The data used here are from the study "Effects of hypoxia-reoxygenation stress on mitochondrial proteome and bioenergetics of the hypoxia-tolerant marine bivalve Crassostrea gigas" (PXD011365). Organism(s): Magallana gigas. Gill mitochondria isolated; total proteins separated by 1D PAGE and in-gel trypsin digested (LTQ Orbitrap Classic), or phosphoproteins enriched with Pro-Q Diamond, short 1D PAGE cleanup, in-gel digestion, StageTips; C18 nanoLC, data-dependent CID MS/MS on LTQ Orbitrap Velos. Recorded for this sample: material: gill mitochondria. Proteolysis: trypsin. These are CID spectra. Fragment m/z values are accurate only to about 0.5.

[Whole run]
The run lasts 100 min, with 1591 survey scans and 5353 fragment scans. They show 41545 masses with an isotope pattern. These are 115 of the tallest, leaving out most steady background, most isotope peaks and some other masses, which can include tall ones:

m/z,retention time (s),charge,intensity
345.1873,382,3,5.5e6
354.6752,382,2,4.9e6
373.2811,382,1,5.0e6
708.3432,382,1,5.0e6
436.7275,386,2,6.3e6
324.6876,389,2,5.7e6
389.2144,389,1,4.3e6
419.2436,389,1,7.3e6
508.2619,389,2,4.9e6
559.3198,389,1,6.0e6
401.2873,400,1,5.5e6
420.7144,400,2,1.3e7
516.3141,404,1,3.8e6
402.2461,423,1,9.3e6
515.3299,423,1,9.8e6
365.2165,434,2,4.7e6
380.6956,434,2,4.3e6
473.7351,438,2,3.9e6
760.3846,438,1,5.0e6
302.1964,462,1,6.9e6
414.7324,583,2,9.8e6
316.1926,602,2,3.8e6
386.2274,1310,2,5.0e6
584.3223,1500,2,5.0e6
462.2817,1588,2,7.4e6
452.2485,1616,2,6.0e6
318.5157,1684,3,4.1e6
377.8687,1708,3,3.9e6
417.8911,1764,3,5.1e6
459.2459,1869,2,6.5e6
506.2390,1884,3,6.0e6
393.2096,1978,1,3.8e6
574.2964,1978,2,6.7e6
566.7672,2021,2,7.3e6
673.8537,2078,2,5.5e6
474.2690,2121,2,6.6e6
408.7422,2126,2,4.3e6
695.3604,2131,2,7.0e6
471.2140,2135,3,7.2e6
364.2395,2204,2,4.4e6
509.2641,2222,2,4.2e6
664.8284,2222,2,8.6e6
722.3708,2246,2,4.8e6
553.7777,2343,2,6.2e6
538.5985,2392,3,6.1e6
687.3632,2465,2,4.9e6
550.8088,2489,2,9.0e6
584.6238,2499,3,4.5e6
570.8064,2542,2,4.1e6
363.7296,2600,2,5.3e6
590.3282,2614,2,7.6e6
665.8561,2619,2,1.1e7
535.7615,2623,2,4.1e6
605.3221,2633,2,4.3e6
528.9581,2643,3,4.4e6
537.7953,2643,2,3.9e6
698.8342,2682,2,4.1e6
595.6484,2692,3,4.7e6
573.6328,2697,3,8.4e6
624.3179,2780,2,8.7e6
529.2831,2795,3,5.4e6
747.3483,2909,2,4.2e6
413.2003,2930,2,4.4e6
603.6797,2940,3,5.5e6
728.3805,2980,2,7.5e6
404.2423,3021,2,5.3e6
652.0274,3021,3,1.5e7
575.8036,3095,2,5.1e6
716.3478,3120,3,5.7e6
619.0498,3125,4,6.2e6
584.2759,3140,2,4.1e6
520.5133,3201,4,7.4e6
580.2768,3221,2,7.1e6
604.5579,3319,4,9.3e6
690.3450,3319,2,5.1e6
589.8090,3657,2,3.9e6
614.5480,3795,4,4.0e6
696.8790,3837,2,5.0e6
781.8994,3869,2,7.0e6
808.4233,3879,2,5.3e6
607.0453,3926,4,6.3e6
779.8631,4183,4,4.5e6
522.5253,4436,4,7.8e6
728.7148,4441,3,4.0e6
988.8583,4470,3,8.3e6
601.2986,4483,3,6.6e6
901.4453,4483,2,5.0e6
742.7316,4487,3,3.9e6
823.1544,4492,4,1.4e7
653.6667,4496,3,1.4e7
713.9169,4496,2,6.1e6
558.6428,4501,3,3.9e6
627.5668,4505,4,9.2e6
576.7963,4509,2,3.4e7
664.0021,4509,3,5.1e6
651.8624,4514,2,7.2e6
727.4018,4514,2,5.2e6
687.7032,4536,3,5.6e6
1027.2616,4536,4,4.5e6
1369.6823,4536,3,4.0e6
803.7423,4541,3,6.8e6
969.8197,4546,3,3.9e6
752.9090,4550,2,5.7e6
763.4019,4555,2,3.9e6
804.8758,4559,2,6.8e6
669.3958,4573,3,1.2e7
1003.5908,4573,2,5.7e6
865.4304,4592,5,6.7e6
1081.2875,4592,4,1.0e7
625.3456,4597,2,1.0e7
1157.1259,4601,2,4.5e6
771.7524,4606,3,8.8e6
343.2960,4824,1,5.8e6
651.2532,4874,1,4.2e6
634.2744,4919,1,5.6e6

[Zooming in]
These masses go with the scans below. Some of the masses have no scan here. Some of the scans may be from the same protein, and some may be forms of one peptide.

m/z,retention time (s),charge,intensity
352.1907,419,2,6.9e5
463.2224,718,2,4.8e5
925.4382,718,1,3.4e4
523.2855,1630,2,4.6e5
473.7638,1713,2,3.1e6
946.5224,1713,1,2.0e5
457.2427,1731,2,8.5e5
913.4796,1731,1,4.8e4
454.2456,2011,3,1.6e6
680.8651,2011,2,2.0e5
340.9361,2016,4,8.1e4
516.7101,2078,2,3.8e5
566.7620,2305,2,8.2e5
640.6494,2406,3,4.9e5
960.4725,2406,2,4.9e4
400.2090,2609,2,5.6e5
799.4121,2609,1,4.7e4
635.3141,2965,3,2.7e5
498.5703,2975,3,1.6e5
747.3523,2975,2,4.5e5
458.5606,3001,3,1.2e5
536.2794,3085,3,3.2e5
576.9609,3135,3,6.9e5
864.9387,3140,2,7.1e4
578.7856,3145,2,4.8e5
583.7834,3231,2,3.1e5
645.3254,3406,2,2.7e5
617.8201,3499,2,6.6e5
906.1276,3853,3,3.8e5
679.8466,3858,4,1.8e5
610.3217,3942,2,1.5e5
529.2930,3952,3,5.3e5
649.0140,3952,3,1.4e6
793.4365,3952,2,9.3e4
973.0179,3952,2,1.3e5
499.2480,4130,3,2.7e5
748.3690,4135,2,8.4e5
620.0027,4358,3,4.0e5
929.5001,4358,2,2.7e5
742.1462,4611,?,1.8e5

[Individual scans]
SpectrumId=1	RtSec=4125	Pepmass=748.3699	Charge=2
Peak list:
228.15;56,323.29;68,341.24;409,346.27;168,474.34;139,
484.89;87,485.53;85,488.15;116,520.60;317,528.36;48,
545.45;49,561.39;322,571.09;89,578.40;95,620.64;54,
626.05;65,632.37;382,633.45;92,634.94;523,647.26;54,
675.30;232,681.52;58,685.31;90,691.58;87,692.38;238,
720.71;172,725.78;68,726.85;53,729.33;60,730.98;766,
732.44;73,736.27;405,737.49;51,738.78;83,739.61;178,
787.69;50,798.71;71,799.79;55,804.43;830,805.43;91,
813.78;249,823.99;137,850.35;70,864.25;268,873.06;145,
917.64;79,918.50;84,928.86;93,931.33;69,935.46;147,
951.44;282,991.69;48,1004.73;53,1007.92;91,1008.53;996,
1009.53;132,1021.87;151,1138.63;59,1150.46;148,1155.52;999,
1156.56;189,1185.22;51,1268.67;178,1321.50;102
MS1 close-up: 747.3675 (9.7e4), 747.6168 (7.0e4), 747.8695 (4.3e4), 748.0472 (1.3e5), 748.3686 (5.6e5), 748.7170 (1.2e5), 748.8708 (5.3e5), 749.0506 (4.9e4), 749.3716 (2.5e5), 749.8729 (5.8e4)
Best match: NLLFGFGDASQGNR, 99%
Protein: G8 domain-containing protein (A0A8W8MA09, Magallana gigas)
Fragment ions: {"b2": 228.15, "b3-H2O": 323.29, "b3": 341.24, "y3": 346.27, "y4": 474.34, "b5-NH3": 528.36, "b5": 545.45, "y5": 561.39, "y11 2+": 578.40, "y6": 632.37, "y6 isotope": 633.45, "y12 2+": 634.94, "b6-NH3": 675.30, "y13 2+": 691.58, "b6": 692.38, "y7-H2O": 729.33, "b7-NH3": 732.44, "precursor-H2O 2+": 739.61, "y8": 804.43, "y8 isotope": 805.43, "b9-NH3": 918.50, "b9": 935.46, "y9": 951.44, "y10": 1008.53, "y10 isotope": 1009.53, "y11-NH3": 1138.63, "b11": 1150.46, "y11": 1155.52, "y11 isotope": 1156.56, "y12": 1268.67}

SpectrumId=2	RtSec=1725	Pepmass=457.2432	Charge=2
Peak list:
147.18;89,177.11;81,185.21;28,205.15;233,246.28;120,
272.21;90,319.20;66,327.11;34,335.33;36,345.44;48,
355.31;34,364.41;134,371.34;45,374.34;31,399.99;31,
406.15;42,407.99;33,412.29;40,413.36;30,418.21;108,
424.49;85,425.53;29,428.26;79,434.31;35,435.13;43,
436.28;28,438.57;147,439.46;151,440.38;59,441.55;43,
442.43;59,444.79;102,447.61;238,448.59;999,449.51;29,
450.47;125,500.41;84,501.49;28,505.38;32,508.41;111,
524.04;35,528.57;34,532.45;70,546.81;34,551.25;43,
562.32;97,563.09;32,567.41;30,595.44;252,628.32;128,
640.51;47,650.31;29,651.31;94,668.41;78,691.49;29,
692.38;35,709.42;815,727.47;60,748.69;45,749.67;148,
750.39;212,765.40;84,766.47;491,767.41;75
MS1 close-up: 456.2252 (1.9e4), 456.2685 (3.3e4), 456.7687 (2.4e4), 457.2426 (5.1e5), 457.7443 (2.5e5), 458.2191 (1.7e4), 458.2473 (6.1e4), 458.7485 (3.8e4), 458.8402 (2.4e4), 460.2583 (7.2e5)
Best match: FGNSYVVK, 99%
Protein: Fibrillin-2 (A0A8W8N519, Magallana gigas)
Fragment ions: {"y1": 147.18, "a2": 177.11, "b2": 205.15, "y2": 246.28, "b3": 319.20, "y3": 345.44, "b4": 406.15, "precursor-H2O 2+": 448.59, "y4": 508.41, "b5-H2O": 551.25, "y5": 595.44, "b6-H2O": 650.31, "b6-NH3": 651.31, "b6": 668.41, "y6-H2O": 691.49, "y6-NH3": 692.38, "y6": 709.42, "b7-NH3": 750.39, "y7": 766.47}

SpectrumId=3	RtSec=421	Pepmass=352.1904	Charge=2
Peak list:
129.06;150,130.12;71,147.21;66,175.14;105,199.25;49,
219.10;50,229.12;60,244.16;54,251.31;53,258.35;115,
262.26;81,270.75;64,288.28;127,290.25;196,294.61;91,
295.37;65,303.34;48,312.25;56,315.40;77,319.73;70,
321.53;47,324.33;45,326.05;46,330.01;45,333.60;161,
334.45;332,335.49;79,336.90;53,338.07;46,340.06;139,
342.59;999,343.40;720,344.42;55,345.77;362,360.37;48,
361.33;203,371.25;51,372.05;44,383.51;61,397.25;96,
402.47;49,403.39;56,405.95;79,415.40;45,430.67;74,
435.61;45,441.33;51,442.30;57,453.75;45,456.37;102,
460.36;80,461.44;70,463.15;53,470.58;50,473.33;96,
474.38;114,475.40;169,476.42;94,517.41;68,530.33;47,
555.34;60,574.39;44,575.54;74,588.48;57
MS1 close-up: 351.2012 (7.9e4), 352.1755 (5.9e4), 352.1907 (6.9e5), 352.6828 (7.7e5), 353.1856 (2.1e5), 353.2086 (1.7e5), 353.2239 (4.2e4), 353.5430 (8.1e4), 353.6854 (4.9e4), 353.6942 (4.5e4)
Best match: AGDVVSR, 90%
Protein: SCO-spondin (CGI_10022620, K1R459, Magallana gigas)
Fragment ions: {"b2": 129.06, "y1": 175.14, "y2": 262.26, "y5 2+": 288.28, "y3": 361.33, "y4": 460.36}

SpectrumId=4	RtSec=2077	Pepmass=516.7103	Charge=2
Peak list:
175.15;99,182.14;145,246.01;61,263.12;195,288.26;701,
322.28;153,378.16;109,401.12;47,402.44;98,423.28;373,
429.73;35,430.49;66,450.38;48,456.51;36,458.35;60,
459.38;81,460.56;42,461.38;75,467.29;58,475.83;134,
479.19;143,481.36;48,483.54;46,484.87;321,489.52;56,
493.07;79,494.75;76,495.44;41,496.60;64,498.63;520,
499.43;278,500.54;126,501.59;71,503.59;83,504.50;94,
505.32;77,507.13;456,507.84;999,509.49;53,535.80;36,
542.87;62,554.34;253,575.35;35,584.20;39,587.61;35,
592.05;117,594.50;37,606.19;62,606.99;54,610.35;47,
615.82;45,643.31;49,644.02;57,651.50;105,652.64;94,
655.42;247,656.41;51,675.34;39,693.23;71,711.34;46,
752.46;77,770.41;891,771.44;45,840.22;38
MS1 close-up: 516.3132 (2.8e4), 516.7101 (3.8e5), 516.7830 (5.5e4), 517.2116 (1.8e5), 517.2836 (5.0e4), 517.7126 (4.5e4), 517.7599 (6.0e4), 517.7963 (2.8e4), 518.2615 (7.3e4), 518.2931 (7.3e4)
Best match: DM(+15.99)DTMTFR, 99%
Protein: methylmalonate-semialdehyde dehydrogenase (CoA acylating) (CGI_10016140, K1R252, Magallana gigas)
Fragment ions: {"y1": 175.15, "b2": 263.12, "y2": 322.28, "b3": 378.16, "y3": 423.28, "y7 2+": 459.38, "b4": 479.19, "precursor-H2O 2+": 507.84, "y4": 554.34, "b5": 610.35, "y5": 655.42, "y5 isotope": 656.41, "b6-H2O": 693.23, "b6": 711.34, "y6-H2O": 752.46, "y6": 770.41, "y6 isotope": 771.44}

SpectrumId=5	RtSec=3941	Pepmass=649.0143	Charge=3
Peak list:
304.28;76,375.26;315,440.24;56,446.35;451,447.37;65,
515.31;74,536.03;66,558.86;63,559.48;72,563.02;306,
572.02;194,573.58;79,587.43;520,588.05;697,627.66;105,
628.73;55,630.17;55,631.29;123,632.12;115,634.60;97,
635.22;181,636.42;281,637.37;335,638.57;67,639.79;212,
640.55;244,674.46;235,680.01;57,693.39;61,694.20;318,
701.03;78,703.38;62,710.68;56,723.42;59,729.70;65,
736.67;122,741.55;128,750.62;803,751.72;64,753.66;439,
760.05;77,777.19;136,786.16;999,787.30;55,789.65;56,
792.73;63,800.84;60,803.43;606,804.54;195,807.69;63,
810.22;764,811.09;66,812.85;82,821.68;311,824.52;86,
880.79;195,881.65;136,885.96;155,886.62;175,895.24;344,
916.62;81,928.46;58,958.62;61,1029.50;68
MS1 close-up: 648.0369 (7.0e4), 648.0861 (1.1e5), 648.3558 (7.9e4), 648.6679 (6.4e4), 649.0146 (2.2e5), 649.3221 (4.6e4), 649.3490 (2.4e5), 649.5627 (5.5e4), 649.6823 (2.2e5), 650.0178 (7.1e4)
Best match: GVGIISEGSKTIEDIAAER, 99%
Protein: Sodium/potassium-transporting ATPase subunit alpha (CGI_10005591, K1R0L4, Magallana gigas)
Fragment ions: {"y2": 304.28, "y3": 375.26, "b5": 440.24, "y4": 446.35, "y4 isotope": 447.37, "b11 2+": 515.31, "y5": 559.48, "b12-H2O 2+": 563.02, "b12 2+": 572.02, "y10 2+": 573.58, "b13-H2O 2+": 627.66, "b13 2+ or y12-H2O 2+": 636.42, "y6": 674.46, "b14 2+": 694.20, "b15-H2O 2+": 741.55, "b15 2+": 750.62, "y14 2+": 753.66, "b16-H2O 2+": 777.19, "b16 2+": 786.16, "y7": 803.43, "y7 isotope": 804.54, "y15 2+": 810.22, "b17 2+": 821.68, "b18 2+ or y17-H2O 2+": 885.96, "y17 2+": 895.24, "y8": 916.62, "b10": 928.46, "b11": 1029.50}

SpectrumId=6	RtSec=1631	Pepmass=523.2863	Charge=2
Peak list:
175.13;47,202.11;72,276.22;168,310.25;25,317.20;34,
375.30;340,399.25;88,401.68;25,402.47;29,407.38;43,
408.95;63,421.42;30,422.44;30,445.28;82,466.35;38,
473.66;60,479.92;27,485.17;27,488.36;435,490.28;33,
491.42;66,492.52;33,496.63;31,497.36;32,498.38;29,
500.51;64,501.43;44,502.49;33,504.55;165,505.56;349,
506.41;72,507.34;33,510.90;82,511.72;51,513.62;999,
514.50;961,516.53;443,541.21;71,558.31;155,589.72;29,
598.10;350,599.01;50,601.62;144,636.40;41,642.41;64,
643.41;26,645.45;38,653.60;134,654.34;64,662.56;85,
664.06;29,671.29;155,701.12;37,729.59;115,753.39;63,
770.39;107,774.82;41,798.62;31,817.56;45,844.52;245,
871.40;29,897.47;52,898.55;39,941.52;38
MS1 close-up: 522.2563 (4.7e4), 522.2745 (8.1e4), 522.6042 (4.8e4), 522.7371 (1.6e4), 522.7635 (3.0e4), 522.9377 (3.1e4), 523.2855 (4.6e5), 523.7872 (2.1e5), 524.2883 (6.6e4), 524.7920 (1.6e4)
Best match: NSDQIIVTR, 99%
Protein: G8 domain-containing protein (A0A8W8MA09, Magallana gigas)
Fragment ions: {"y1": 175.13, "b2": 202.11, "y2": 276.22, "b3": 317.20, "y3": 375.30, "b4": 445.28, "y8 2+": 466.35, "y4": 488.36, "b5-NH3": 541.21, "b5": 558.31, "y5": 601.62, "b6-NH3": 654.34, "b6": 671.29, "y6": 729.59, "b7-NH3": 753.39, "b7": 770.39, "y7": 844.52}

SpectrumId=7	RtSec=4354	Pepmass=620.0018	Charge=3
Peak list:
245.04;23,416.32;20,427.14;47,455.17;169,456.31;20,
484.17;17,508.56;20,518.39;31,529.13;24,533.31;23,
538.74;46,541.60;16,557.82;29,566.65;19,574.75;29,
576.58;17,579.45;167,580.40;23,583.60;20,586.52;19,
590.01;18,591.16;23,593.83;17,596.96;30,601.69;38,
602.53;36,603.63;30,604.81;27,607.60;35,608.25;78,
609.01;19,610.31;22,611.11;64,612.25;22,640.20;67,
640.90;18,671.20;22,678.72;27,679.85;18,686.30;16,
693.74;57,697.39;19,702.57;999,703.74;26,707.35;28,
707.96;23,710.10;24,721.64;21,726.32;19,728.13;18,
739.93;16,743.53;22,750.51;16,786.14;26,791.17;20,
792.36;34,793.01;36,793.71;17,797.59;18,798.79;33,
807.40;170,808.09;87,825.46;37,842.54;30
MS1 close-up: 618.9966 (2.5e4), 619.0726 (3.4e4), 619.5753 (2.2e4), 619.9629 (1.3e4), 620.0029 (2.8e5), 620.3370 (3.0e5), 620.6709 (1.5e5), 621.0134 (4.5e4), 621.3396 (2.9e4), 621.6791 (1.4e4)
Best match: MLPIPGTDLQNVYQLR, 99%
Protein: Apoptosis-inducing factor 3 (CGI_10006300, K1QFI3, Magallana gigas)
Fragment ions: {"b2": 245.04, "b4": 455.17, "b4 isotope": 456.31, "y9 2+": 574.75, "y4": 579.45, "y4 isotope": 580.40, "y12 2+": 702.57, "y6": 792.36, "y14 2+ or b8-H2O": 807.40, "b8": 825.46}

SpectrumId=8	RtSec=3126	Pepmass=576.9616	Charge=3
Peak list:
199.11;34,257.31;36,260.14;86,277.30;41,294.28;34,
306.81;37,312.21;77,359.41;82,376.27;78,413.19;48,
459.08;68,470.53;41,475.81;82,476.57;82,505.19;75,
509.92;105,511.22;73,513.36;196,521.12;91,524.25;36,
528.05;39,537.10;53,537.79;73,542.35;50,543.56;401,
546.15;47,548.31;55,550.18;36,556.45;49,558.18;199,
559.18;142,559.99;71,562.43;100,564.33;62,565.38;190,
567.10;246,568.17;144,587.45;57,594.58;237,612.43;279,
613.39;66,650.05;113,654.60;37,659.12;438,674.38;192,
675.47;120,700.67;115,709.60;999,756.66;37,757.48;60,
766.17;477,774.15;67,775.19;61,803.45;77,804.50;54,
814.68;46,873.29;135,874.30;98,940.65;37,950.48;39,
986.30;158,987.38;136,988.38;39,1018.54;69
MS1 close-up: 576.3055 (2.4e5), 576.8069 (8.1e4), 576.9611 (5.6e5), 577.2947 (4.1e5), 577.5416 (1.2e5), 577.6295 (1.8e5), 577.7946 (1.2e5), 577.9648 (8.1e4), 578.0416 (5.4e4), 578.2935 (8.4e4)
Best match: TPITEFTNNVVHSNR, 99%
Protein: G8 domain-containing protein (A0A8W8MA09, Magallana gigas)
Fragment ions: {"b2": 199.11, "b3-H2O": 294.28, "b3": 312.21, "y3": 376.27, "y8 2+": 470.53, "b9 2+": 509.92, "y4": 513.36, "y9 2+": 521.12, "b5-H2O": 524.25, "b5": 542.35, "y14 3+": 543.56, "y10 2+": 594.58, "y5": 612.43, "y5 isotope": 613.39, "y11-H2O 2+": 650.05, "y11 2+": 659.12, "y12 2+": 709.60, "y13 2+": 766.17, "y14 2+": 814.68, "b9": 1018.54}

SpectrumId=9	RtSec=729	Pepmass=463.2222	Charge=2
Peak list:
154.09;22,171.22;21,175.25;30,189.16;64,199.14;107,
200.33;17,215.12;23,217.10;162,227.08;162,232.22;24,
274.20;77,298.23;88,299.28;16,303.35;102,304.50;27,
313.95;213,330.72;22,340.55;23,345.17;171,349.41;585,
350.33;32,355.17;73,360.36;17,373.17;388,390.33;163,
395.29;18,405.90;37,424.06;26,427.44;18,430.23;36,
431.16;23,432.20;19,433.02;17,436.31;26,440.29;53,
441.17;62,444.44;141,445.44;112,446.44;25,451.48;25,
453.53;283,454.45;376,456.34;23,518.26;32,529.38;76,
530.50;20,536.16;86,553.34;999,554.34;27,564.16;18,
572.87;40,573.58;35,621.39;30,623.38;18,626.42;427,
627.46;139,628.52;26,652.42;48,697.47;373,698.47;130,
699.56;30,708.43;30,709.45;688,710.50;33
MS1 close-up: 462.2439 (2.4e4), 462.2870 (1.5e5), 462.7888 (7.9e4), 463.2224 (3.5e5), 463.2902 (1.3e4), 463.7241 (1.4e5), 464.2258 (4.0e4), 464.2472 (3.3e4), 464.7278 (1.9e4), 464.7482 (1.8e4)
Best match: SEGVYSAGR, 99%
Protein: G8 domain-containing protein (A0A8W8MA09, Magallana gigas)
Fragment ions: {"y1": 175.25, "a2": 189.16, "b2-H2O": 199.14, "b2": 217.10, "y2": 232.22, "b3": 274.20, "y3": 303.35, "a4": 345.17, "b4": 373.17, "y4": 390.33, "precursor-H2O 2+": 454.45, "b5-H2O": 518.26, "b5": 536.16, "y5": 553.34, "y5 isotope": 554.34, "b6": 623.38, "y6": 652.42, "y7": 709.45, "y7 isotope": 710.50}

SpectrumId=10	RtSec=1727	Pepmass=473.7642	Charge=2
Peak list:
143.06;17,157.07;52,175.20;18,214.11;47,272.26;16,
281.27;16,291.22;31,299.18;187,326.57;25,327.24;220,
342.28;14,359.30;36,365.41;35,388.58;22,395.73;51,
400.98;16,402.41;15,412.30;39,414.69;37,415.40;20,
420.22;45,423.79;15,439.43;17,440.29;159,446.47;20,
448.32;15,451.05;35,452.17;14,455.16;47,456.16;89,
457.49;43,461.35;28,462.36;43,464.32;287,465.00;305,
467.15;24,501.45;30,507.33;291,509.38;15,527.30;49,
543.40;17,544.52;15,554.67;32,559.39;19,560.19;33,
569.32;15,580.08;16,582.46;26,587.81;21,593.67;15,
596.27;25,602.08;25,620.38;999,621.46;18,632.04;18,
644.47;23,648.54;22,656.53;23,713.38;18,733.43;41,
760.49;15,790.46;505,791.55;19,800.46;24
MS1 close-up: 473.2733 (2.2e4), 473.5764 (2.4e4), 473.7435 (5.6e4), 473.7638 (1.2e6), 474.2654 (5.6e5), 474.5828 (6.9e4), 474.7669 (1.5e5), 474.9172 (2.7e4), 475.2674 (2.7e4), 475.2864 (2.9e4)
Best match: GVGIISEGSK, 99%
Protein: Sodium/potassium-transporting ATPase subunit alpha (CGI_10005591, K1R0L4, Magallana gigas)
Fragment ions: {"b2": 157.07, "b3": 214.11, "y3": 291.22, "a4": 299.18, "b4": 327.24, "y8 2+": 395.73, "a5": 412.30, "y4": 420.22, "b5": 440.29, "precursor-H2O 2+": 465.00, "y5": 507.33, "b6": 527.30, "y6": 620.38, "y6 isotope": 621.46, "b7": 656.53, "y7": 733.43, "y8": 790.46, "y8 isotope": 791.55, "b9": 800.46}

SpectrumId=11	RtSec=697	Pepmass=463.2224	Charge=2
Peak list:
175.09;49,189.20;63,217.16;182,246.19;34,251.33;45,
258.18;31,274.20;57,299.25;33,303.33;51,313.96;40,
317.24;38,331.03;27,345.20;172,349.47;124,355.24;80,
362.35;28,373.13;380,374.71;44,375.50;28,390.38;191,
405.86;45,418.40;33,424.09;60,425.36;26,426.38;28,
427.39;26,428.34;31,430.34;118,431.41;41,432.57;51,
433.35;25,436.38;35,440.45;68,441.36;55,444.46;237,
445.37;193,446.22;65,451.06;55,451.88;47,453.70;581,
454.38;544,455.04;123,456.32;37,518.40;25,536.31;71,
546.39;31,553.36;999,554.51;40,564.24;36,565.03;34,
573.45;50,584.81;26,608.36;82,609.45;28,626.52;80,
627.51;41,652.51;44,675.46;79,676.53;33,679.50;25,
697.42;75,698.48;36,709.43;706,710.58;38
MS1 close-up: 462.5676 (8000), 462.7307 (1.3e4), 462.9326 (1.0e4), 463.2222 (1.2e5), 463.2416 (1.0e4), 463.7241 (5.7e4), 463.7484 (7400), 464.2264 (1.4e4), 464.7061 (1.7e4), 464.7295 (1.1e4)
The same precursor as scan 9. Shared peaks include scan 9's b2, b3, b4, y1, y3, y4, y5 and y7.
Best match: SEGVYSAGR, 99%
Protein: G8 domain-containing protein (A0A8W8MA09, Magallana gigas)
Fragment ions: {"y1": 175.09, "a2": 189.20, "b2": 217.16, "a3": 246.19, "b3": 274.20, "y3": 303.33, "a4": 345.20, "b4-H2O or y7 2+": 355.24, "b4": 373.13, "y4": 390.38, "precursor-H2O 2+": 454.38, "precursor-NH3 2+": 455.04, "y5": 553.36, "y5 isotope": 554.51, "y7": 709.43, "y7 isotope": 710.58}

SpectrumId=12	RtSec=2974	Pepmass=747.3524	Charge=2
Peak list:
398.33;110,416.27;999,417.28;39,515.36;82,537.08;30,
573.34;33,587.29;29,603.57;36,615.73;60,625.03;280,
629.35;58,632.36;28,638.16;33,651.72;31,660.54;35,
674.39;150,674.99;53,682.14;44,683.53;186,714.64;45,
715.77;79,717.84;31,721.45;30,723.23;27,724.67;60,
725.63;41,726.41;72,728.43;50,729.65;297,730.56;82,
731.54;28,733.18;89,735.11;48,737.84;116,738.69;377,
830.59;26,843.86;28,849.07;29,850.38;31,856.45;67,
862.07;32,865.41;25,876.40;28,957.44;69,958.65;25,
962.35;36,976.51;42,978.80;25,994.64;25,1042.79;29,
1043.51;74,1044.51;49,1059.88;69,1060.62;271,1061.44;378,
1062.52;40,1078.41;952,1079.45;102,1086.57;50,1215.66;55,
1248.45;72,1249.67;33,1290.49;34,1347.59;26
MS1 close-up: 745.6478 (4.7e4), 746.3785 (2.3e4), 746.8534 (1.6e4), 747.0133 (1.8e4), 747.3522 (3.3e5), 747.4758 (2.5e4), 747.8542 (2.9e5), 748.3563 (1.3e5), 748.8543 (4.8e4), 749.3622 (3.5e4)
Best match: MFEETLNNVPDGK, 99%
Protein: G8 domain-containing protein (A0A8W8MA09, Magallana gigas)
Fragment ions: {"y4-H2O": 398.33, "y4": 416.27, "y4 isotope": 417.28, "y5": 515.36, "b4": 537.08, "y6": 629.35, "b5": 638.16, "y7-NH3": 726.41, "b6-H2O": 733.18, "precursor-H2O 2+": 738.69, "y8": 856.45, "b7": 865.41, "y9": 957.44, "b8-NH3": 962.35, "b9-H2O": 1060.62, "b9-NH3": 1061.44, "b9-NH3 isotope": 1062.52, "b9": 1078.41, "b9 isotope": 1079.45, "y10": 1086.57, "y11": 1215.66, "b11": 1290.49, "b12": 1347.59}

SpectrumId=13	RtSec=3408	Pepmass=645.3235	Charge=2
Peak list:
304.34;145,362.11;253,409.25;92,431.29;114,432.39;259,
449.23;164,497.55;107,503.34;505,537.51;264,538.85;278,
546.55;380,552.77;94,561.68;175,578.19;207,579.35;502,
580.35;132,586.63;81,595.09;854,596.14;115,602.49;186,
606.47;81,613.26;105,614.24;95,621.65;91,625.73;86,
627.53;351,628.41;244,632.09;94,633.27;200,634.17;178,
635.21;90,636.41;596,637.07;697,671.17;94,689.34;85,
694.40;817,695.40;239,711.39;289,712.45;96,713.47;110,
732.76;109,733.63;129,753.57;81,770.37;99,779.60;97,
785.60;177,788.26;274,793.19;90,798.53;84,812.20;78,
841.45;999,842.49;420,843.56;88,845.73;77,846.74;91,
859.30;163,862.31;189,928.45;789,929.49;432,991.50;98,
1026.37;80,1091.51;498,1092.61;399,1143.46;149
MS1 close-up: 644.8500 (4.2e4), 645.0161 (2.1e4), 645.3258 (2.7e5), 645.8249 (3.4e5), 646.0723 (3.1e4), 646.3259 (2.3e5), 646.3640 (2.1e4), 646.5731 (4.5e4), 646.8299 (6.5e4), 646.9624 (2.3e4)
Best match: TPYSFN(+0.98)GLYVK, 98%
Protein: SCO-spondin (CGI_10022620, K1R459, Magallana gigas)
Fragment ions: {"b3": 362.11, "y3": 409.25, "b4-H2O": 431.29, "b4": 449.23, "y9 2+": 546.55, "b5-H2O": 578.19, "y5": 579.35, "y5 isotope": 580.35, "y10 2+": 595.09, "precursor-H2O 2+": 636.41, "y6": 694.40, "y6 isotope": 695.40, "b6": 711.39, "b6 isotope": 712.45, "y7": 841.45, "y7 isotope": 842.49, "y8": 928.45, "y8 isotope": 929.49, "b9-H2O": 1026.37, "y9": 1091.51, "y9 isotope": 1092.61, "b10": 1143.46}

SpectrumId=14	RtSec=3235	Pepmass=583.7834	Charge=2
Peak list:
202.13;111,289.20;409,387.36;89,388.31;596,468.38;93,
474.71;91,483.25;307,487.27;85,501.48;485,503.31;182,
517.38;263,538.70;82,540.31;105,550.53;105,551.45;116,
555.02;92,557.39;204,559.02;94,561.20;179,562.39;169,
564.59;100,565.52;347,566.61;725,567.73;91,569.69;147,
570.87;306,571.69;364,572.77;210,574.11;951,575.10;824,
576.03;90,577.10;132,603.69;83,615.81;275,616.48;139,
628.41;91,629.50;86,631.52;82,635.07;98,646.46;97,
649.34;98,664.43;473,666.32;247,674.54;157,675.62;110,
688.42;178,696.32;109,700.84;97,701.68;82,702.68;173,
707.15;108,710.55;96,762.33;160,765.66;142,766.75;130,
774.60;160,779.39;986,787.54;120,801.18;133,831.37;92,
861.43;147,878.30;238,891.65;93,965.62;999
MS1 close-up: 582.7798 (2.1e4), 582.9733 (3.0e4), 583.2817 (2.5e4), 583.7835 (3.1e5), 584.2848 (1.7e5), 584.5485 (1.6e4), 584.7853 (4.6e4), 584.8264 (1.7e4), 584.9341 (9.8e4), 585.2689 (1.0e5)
Best match: SNWDYLVNR, 99%
Protein: Aminopeptidase (A0A8W8K940, Magallana gigas)
Fragment ions: {"b2": 202.13, "y2": 289.20, "y3 or b3": 388.31, "y7 2+": 483.25, "y4": 501.48, "b4": 503.31, "y8 2+": 540.31, "b5-NH3": 649.34, "y5": 664.43, "b5": 666.32, "y6 or b6": 779.39, "b7-NH3": 861.43, "b7": 878.30, "y7": 965.62}

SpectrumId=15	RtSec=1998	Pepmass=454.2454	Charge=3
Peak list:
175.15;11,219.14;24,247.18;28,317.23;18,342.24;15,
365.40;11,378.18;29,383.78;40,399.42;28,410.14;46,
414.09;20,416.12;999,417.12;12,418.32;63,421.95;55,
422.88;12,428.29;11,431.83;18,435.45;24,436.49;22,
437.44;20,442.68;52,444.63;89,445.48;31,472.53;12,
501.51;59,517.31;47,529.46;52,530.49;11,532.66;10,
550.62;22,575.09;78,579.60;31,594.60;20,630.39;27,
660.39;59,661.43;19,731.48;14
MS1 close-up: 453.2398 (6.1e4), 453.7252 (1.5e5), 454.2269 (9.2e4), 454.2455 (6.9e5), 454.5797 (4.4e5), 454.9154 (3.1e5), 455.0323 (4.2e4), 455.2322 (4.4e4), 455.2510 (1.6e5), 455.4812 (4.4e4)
Best match: DPFKDKLVNER, 99%
Protein: Sodium/potassium-transporting ATPase subunit alpha (CGI_10005591, K1R0L4, Magallana gigas)
Fragment ions: {"y10 3+": 416.12, "y3": 418.32, "y8 2+": 501.51, "y4": 517.31, "b9 2+": 529.46, "y9 2+": 575.09, "y5": 630.39}

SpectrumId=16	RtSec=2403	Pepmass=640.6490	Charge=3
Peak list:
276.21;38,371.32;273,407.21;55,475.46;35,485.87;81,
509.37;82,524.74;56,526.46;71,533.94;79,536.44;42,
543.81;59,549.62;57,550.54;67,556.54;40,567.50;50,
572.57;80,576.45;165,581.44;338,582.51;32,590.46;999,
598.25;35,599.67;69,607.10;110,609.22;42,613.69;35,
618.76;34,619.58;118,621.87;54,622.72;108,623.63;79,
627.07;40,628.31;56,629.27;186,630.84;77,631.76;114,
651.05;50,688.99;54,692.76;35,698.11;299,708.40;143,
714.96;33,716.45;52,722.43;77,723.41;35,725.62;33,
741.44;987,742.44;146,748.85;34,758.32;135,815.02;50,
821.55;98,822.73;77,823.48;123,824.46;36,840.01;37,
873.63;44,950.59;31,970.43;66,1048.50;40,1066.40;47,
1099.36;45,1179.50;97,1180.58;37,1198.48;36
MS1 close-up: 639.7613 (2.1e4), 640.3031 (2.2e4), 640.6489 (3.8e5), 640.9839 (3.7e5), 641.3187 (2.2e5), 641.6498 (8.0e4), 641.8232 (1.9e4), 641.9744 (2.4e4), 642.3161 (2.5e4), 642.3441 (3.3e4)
Best match: IKVANPVVEM(+15.99)DGDEMTR, 90%
Protein: Isocitrate dehydrogenase [NADP] (CGI_10012610, K1RZE2, Magallana gigas)
Fragment ions: {"y2": 276.21, "y3": 407.21, "y8 2+": 485.87, "b5-NH3": 509.37, "b5": 526.46, "y4": 536.44, "b10 2+": 549.62, "y9 2+": 550.54, "b11 2+": 607.10, "y12 2+": 698.11, "y6": 708.40, "b7": 722.43, "b7 isotope": 723.41, "b8": 821.55, "y7": 823.48, "y7 isotope": 824.46, "y15 2+": 840.01, "b16 2+": 873.63, "b9": 950.59, "y8": 970.43, "y9": 1099.36, "y10": 1198.48}

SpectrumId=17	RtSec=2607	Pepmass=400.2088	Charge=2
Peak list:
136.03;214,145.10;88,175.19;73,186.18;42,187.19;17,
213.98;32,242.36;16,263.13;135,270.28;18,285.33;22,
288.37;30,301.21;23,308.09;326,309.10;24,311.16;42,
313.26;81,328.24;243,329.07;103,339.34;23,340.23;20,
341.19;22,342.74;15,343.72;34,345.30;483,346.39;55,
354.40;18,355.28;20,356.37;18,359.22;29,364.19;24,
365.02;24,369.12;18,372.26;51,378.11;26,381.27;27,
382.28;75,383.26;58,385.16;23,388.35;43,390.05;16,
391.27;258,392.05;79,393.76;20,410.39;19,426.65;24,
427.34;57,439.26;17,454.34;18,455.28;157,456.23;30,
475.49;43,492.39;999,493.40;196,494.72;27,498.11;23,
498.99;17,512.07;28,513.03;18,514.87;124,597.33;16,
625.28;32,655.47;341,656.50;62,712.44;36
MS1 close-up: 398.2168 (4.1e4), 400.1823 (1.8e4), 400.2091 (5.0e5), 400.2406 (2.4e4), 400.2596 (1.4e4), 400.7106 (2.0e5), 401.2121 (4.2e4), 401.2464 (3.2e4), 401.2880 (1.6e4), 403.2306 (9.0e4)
Best match: SGYFGLR, 99%
Protein: Fibrillin-2 (A0A8W8N519, Magallana gigas)
Fragment ions: {"Y immonium": 136.03, "b2": 145.10, "y1": 175.19, "y2": 288.37, "b3": 308.09, "y3-NH3 or y5 2+": 328.24, "y3": 345.30, "precursor-H2O 2+": 391.27, "b4": 455.28, "b4 isotope": 456.23, "y4": 492.39, "y4 isotope": 493.40, "b6": 625.28, "y5": 655.47, "y5 isotope": 656.50, "y6": 712.44}

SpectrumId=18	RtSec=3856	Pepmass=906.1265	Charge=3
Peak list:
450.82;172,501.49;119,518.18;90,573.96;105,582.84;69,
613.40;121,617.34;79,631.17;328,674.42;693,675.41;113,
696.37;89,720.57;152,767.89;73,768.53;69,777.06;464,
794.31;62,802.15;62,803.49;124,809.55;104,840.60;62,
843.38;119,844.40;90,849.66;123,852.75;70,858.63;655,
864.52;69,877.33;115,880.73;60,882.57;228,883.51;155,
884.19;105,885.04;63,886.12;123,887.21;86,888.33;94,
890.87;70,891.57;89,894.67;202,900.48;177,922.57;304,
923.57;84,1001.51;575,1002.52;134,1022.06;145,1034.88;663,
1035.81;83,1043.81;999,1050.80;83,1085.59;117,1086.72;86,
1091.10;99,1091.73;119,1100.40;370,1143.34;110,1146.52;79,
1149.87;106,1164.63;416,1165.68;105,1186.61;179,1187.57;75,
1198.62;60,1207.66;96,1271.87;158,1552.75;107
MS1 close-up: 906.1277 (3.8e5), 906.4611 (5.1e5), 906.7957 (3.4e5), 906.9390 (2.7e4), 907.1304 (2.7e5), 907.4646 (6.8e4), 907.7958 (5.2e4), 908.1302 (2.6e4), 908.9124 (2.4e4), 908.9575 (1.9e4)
Best match: ATDMVIPGNGKLELIYTPEGGQEQR, 99%
Protein: Isocitrate dehydrogenase [NADP] (CGI_10012610, K1RZE2, Magallana gigas)
Fragment ions: {"y9 2+": 501.49, "b5": 518.18, "y10 2+": 582.84, "b6-H2O": 613.40, "y5": 617.34, "y6": 674.42, "y6 isotope": 675.41, "b14 2+": 720.57, "b15-H2O 2+": 767.89, "b15 2+": 777.06, "y7": 803.49, "b16-H2O 2+": 849.66, "b16 2+": 858.63, "y8": 900.48, "y9": 1001.51, "y9 isotope": 1002.52, "b19 2+": 1022.06, "y19 2+": 1043.81, "b20 2+": 1050.80, "y20-H2O 2+": 1091.10, "y20 2+": 1100.40, "b22 2+": 1143.34, "y10-H2O": 1146.52, "y21 2+": 1149.87, "y10": 1164.63, "y10 isotope": 1165.68, "b23-H2O 2+": 1198.62, "b23 2+": 1207.66, "b24 2+": 1271.87}

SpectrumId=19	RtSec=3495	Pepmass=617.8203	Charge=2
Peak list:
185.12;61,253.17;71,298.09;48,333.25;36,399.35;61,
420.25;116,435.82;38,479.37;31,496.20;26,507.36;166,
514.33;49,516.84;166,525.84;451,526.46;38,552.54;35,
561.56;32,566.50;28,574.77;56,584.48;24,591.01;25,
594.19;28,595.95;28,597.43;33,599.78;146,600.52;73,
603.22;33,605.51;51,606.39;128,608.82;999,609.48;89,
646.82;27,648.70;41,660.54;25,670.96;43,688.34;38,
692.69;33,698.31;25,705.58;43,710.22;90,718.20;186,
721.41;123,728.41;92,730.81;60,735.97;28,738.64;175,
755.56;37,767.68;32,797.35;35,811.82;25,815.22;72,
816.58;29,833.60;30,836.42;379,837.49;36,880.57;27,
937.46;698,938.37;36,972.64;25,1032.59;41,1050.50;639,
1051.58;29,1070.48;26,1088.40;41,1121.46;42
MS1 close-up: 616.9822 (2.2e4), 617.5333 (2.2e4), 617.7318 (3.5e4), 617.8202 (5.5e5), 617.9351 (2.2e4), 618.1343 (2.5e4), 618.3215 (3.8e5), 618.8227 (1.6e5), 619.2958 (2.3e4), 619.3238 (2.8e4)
Best match: LALTDDVSSWK, 99%
Protein: G8 domain-containing protein (A0A8W8MA09, Magallana gigas)
Fragment ions: {"b2": 185.12, "y2": 333.25, "b4": 399.35, "y3": 420.25, "y4": 507.36, "b5": 514.33, "y9-H2O 2+": 516.84, "y9 2+": 525.84, "y5": 606.39, "precursor-H2O 2+": 608.82, "y6": 721.41, "b7": 728.41, "b8-H2O": 797.35, "y7": 836.42, "y7 isotope": 837.49, "y8": 937.46, "y8 isotope": 938.37, "y9-H2O": 1032.59, "y9": 1050.50, "y9 isotope": 1051.58, "b10-H2O": 1070.48}

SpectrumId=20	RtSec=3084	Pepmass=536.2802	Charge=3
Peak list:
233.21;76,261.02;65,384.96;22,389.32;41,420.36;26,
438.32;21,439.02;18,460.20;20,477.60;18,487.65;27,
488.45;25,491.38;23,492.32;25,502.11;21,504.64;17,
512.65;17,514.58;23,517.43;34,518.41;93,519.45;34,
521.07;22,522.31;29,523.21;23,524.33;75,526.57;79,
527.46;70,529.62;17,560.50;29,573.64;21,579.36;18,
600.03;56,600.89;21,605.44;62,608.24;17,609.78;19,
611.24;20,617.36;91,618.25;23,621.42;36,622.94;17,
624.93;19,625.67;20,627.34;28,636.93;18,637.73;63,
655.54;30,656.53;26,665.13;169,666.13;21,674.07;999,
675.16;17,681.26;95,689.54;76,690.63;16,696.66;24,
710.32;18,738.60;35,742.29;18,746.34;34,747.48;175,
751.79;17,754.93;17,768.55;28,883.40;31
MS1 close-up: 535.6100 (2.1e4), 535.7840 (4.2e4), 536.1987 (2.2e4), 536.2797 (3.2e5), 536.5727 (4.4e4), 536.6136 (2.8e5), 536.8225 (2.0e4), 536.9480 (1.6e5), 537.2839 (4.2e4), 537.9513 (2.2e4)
Best match: LFINHVDYSETIR, 99%
Protein: SCO-spondin (CGI_10022620, K1R459, Magallana gigas)
Fragment ions: {"a2": 233.21, "y6 2+": 384.96, "y3": 389.32, "b7 2+": 420.36, "y4": 518.41, "y4 isotope": 519.45, "y9 2+": 560.50, "y5": 605.44, "y10 2+": 617.36, "y11-H2O 2+": 665.13, "y11 2+": 674.07, "y12 2+": 747.48, "y6": 768.55, "y7": 883.40}

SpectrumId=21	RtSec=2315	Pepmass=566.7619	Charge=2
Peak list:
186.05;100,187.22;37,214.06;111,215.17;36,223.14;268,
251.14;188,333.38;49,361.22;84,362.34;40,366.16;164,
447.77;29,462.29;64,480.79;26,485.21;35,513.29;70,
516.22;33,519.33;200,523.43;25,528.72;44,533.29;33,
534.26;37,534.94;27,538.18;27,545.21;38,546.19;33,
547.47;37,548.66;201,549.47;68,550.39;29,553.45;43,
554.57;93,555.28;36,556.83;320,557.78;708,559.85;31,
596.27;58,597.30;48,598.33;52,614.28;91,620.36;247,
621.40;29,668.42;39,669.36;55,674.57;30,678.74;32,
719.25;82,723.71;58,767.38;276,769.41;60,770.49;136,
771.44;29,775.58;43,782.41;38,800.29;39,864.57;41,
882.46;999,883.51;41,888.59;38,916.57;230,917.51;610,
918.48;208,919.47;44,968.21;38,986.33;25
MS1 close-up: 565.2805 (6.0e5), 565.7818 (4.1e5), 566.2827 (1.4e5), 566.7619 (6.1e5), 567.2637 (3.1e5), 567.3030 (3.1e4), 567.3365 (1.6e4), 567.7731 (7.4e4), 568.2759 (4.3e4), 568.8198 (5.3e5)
Best match: SYDFTGESVK, 99%
Protein: a variant or close relative of Apoptosis-inducing factor 3 (CGI_10006300, K1QFI3, Magallana gigas)
Fragment ions: {"a2": 223.14, "b2": 251.14, "y3": 333.38, "b3": 366.16, "y4": 462.29, "a4": 485.21, "b4": 513.29, "y5": 519.33, "precursor-H2O 2+": 557.78, "b5-H2O": 596.27, "b5": 614.28, "y6": 620.36, "y6 isotope": 621.40, "y7": 767.38, "b7-H2O": 782.41, "b7": 800.29, "y8": 882.46, "y8 isotope": 883.51}

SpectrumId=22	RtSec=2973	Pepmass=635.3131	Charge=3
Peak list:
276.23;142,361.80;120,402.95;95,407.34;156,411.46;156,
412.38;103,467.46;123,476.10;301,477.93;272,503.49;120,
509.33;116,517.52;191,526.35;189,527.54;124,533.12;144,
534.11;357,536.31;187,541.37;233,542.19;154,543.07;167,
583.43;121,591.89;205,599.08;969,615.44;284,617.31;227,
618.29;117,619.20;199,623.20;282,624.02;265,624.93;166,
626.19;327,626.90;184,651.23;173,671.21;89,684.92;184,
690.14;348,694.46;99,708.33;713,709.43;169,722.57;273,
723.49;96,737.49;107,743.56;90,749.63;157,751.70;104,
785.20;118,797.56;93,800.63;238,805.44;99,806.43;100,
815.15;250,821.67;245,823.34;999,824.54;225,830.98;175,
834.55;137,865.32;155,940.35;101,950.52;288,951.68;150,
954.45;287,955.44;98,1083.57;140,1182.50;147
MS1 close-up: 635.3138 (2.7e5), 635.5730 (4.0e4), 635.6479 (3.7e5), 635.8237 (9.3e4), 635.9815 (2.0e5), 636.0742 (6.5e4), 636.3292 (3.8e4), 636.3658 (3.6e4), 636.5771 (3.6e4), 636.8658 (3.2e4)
Compared with scan 16, the neutral mass is about 16.01 Da lighter. The peaks in common include that scan's b7, b8, b9, y2, y3, y4, y6 and y7. Shifted by that mass, divided by the ion's charge: that scan's b10 2+ to 541.37, b11 2+ to 599.08, y8 to 954.45, y8 2+ to 477.93, y9 to 1083.57.
Best match: IKVANPVVEMDGDEMTR, 99%
Protein: Isocitrate dehydrogenase [NADP] (CGI_10012610, K1RZE2, Magallana gigas)
Fragment ions: {"y2": 276.23, "b7 2+": 361.80, "y3": 407.34, "b8 2+": 411.46, "b9 2+": 476.10, "y8 2+": 477.93, "b5-NH3": 509.33, "b5": 526.35, "y4": 536.31, "b10 2+": 541.37, "y10 2+": 591.89, "b11 2+": 599.08, "y5": 651.23, "b13 2+": 684.92, "y12 2+": 690.14, "y6": 708.33, "y6 isotope": 709.43, "b7": 722.57, "b7 isotope": 723.49, "b14 2+": 749.63, "b15 2+": 815.15, "b8": 821.67, "y7": 823.34, "b9": 950.52, "b9 isotope": 951.68, "y8": 954.45, "y8 isotope": 955.44, "y9": 1083.57, "y10": 1182.50}

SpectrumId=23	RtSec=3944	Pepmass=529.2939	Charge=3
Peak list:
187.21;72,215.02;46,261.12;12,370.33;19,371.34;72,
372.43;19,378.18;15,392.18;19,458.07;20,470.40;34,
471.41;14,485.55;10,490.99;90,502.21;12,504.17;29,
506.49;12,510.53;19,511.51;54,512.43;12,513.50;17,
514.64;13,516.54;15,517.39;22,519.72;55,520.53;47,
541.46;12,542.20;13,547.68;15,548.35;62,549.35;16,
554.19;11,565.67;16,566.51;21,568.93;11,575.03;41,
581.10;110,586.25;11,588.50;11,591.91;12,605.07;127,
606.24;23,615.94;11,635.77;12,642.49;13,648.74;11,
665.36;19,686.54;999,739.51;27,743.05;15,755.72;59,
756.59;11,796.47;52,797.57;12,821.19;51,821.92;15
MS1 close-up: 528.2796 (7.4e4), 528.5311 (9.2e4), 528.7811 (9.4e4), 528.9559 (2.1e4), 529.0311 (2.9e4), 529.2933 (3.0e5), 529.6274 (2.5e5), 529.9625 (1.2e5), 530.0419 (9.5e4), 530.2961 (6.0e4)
Best match: TLYIDLKPFYANK, 99%
Protein: SCO-spondin (CGI_10022620, K1R459, Magallana gigas)
Fragment ions: {"a2": 187.21, "b2": 215.02, "y11 3+": 458.07, "y8 2+": 490.99, "y9 2+": 548.35, "y10 2+": 605.07, "y11 2+": 686.54}

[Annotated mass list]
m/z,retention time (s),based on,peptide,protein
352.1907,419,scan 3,AGDVVSR,SCO-spondin (K1R459)
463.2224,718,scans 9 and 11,SEGVYSAGR,G8 domain-containing protein (A0A8W8MA09)
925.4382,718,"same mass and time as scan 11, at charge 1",SEGVYSAGR,G8 domain-containing protein (A0A8W8MA09)
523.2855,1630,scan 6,NSDQIIVTR,G8 domain-containing protein (A0A8W8MA09)
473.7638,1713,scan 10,GVGIISEGSK,Sodium/potassium-transporting ATPase subunit alpha (K1R0L4)
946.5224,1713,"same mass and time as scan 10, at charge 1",GVGIISEGSK,Sodium/potassium-transporting ATPase subunit alpha (K1R0L4)
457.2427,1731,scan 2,FGNSYVVK,Fibrillin-2 (A0A8W8N519)
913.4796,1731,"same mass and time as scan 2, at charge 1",FGNSYVVK,Fibrillin-2 (A0A8W8N519)
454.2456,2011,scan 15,DPFKDKLVNER,Sodium/potassium-transporting ATPase subunit alpha (K1R0L4)
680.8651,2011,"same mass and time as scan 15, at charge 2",DPFKDKLVNER,Sodium/potassium-transporting ATPase subunit alpha (K1R0L4)
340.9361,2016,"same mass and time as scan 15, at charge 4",DPFKDKLVNER,Sodium/potassium-transporting ATPase subunit alpha (K1R0L4)
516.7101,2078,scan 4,DM(+15.99)DTMTFR,methylmalonate-semialdehyde dehydrogenase (CoA acylating) (K1R252)
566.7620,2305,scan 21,SYDFTGESVK,a variant or close relative of Apoptosis-inducing factor 3 (K1QFI3)
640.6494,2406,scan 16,IKVANPVVEM(+15.99)DGDEMTR,Isocitrate dehydrogenase [NADP] (K1RZE2)
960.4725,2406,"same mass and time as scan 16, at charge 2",IKVANPVVEM(+15.99)DGDEMTR,Isocitrate dehydrogenase [NADP] (K1RZE2)
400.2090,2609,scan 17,SGYFGLR,Fibrillin-2 (A0A8W8N519)
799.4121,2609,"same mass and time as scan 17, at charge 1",SGYFGLR,Fibrillin-2 (A0A8W8N519)
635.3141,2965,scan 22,IKVANPVVEMDGDEMTR,Isocitrate dehydrogenase [NADP] (K1RZE2)
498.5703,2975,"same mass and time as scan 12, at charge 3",MFEETLNNVPDGK,G8 domain-containing protein (A0A8W8MA09)
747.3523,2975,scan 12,MFEETLNNVPDGK,G8 domain-containing protein (A0A8W8MA09)
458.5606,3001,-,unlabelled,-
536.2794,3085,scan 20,LFINHVDYSETIR,SCO-spondin (K1R459)
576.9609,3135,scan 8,TPITEFTNNVVHSNR,G8 domain-containing protein (A0A8W8MA09)
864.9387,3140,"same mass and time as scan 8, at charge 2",TPITEFTNNVVHSNR,G8 domain-containing protein (A0A8W8MA09)
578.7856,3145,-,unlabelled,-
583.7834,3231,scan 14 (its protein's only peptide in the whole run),SNWDYLVNR,Aminopeptidase (A0A8W8K940) (rests on one peptide)
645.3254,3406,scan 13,TPYSFN(+0.98)GLYVK,SCO-spondin (K1R459)
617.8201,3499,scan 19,LALTDDVSSWK,G8 domain-containing protein (A0A8W8MA09)
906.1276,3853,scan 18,ATDMVIPGNGKLELIYTPEGGQEQR,Isocitrate dehydrogenase [NADP] (K1RZE2)
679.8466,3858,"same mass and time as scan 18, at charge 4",ATDMVIPGNGKLELIYTPEGGQEQR,Isocitrate dehydrogenase [NADP] (K1RZE2)
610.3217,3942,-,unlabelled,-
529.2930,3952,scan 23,TLYIDLKPFYANK,SCO-spondin (K1R459)
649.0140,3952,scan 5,GVGIISEGSKTIEDIAAER,Sodium/potassium-transporting ATPase subunit alpha (K1R0L4)
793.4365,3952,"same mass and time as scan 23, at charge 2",TLYIDLKPFYANK,SCO-spondin (K1R459)
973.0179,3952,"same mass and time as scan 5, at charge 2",GVGIISEGSKTIEDIAAER,Sodium/potassium-transporting ATPase subunit alpha (K1R0L4)
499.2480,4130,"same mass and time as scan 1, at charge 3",NLLFGFGDASQGNR,G8 domain-containing protein (A0A8W8MA09)
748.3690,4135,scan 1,NLLFGFGDASQGNR,G8 domain-containing protein (A0A8W8MA09)
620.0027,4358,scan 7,MLPIPGTDLQNVYQLR,Apoptosis-inducing factor 3 (K1QFI3)
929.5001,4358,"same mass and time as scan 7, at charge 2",MLPIPGTDLQNVYQLR,Apoptosis-inducing factor 3 (K1QFI3)
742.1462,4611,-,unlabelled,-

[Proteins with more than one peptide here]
- Scans 1, 6, 8, 9, 11, 12 and 19: 6 peptides of G8 domain-containing protein (A0A8W8MA09, Magallana gigas). These scans cover residues 198-206, 224-236, 353-363, 608-622, 798-811 and 886-894 of its 1098 residues.
- Scans 2 and 17: 2 peptides of Fibrillin-2 (A0A8W8N519, Magallana gigas). These scans cover residues 1925-1932 and 2319-2325 of its 2717 residues.
- Scans 3, 13, 20 and 23: 4 peptides of SCO-spondin (CGI_10022620, K1R459, Magallana gigas). These scans cover residues 185-197, 199-209, 232-244 and 459-465 of its 932 residues.
- Scans 5, 10 and 15: 3 peptides of Sodium/potassium-transporting ATPase subunit alpha (CGI_10005591, K1R0L4, Magallana gigas). These scans cover residues 656-674 and 865-875 of its 1050 residues.
- Scans 7 and 21: 2 peptides of Apoptosis-inducing factor 3 (CGI_10006300, K1QFI3, Magallana gigas) or of its close relatives.
- Scans 16, 18 and 22: 2 peptides of Isocitrate dehydrogenase [NADP] (CGI_10012610, K1RZE2, Magallana gigas). These scans cover residues 41-57 and 178-202 of its 444 residues.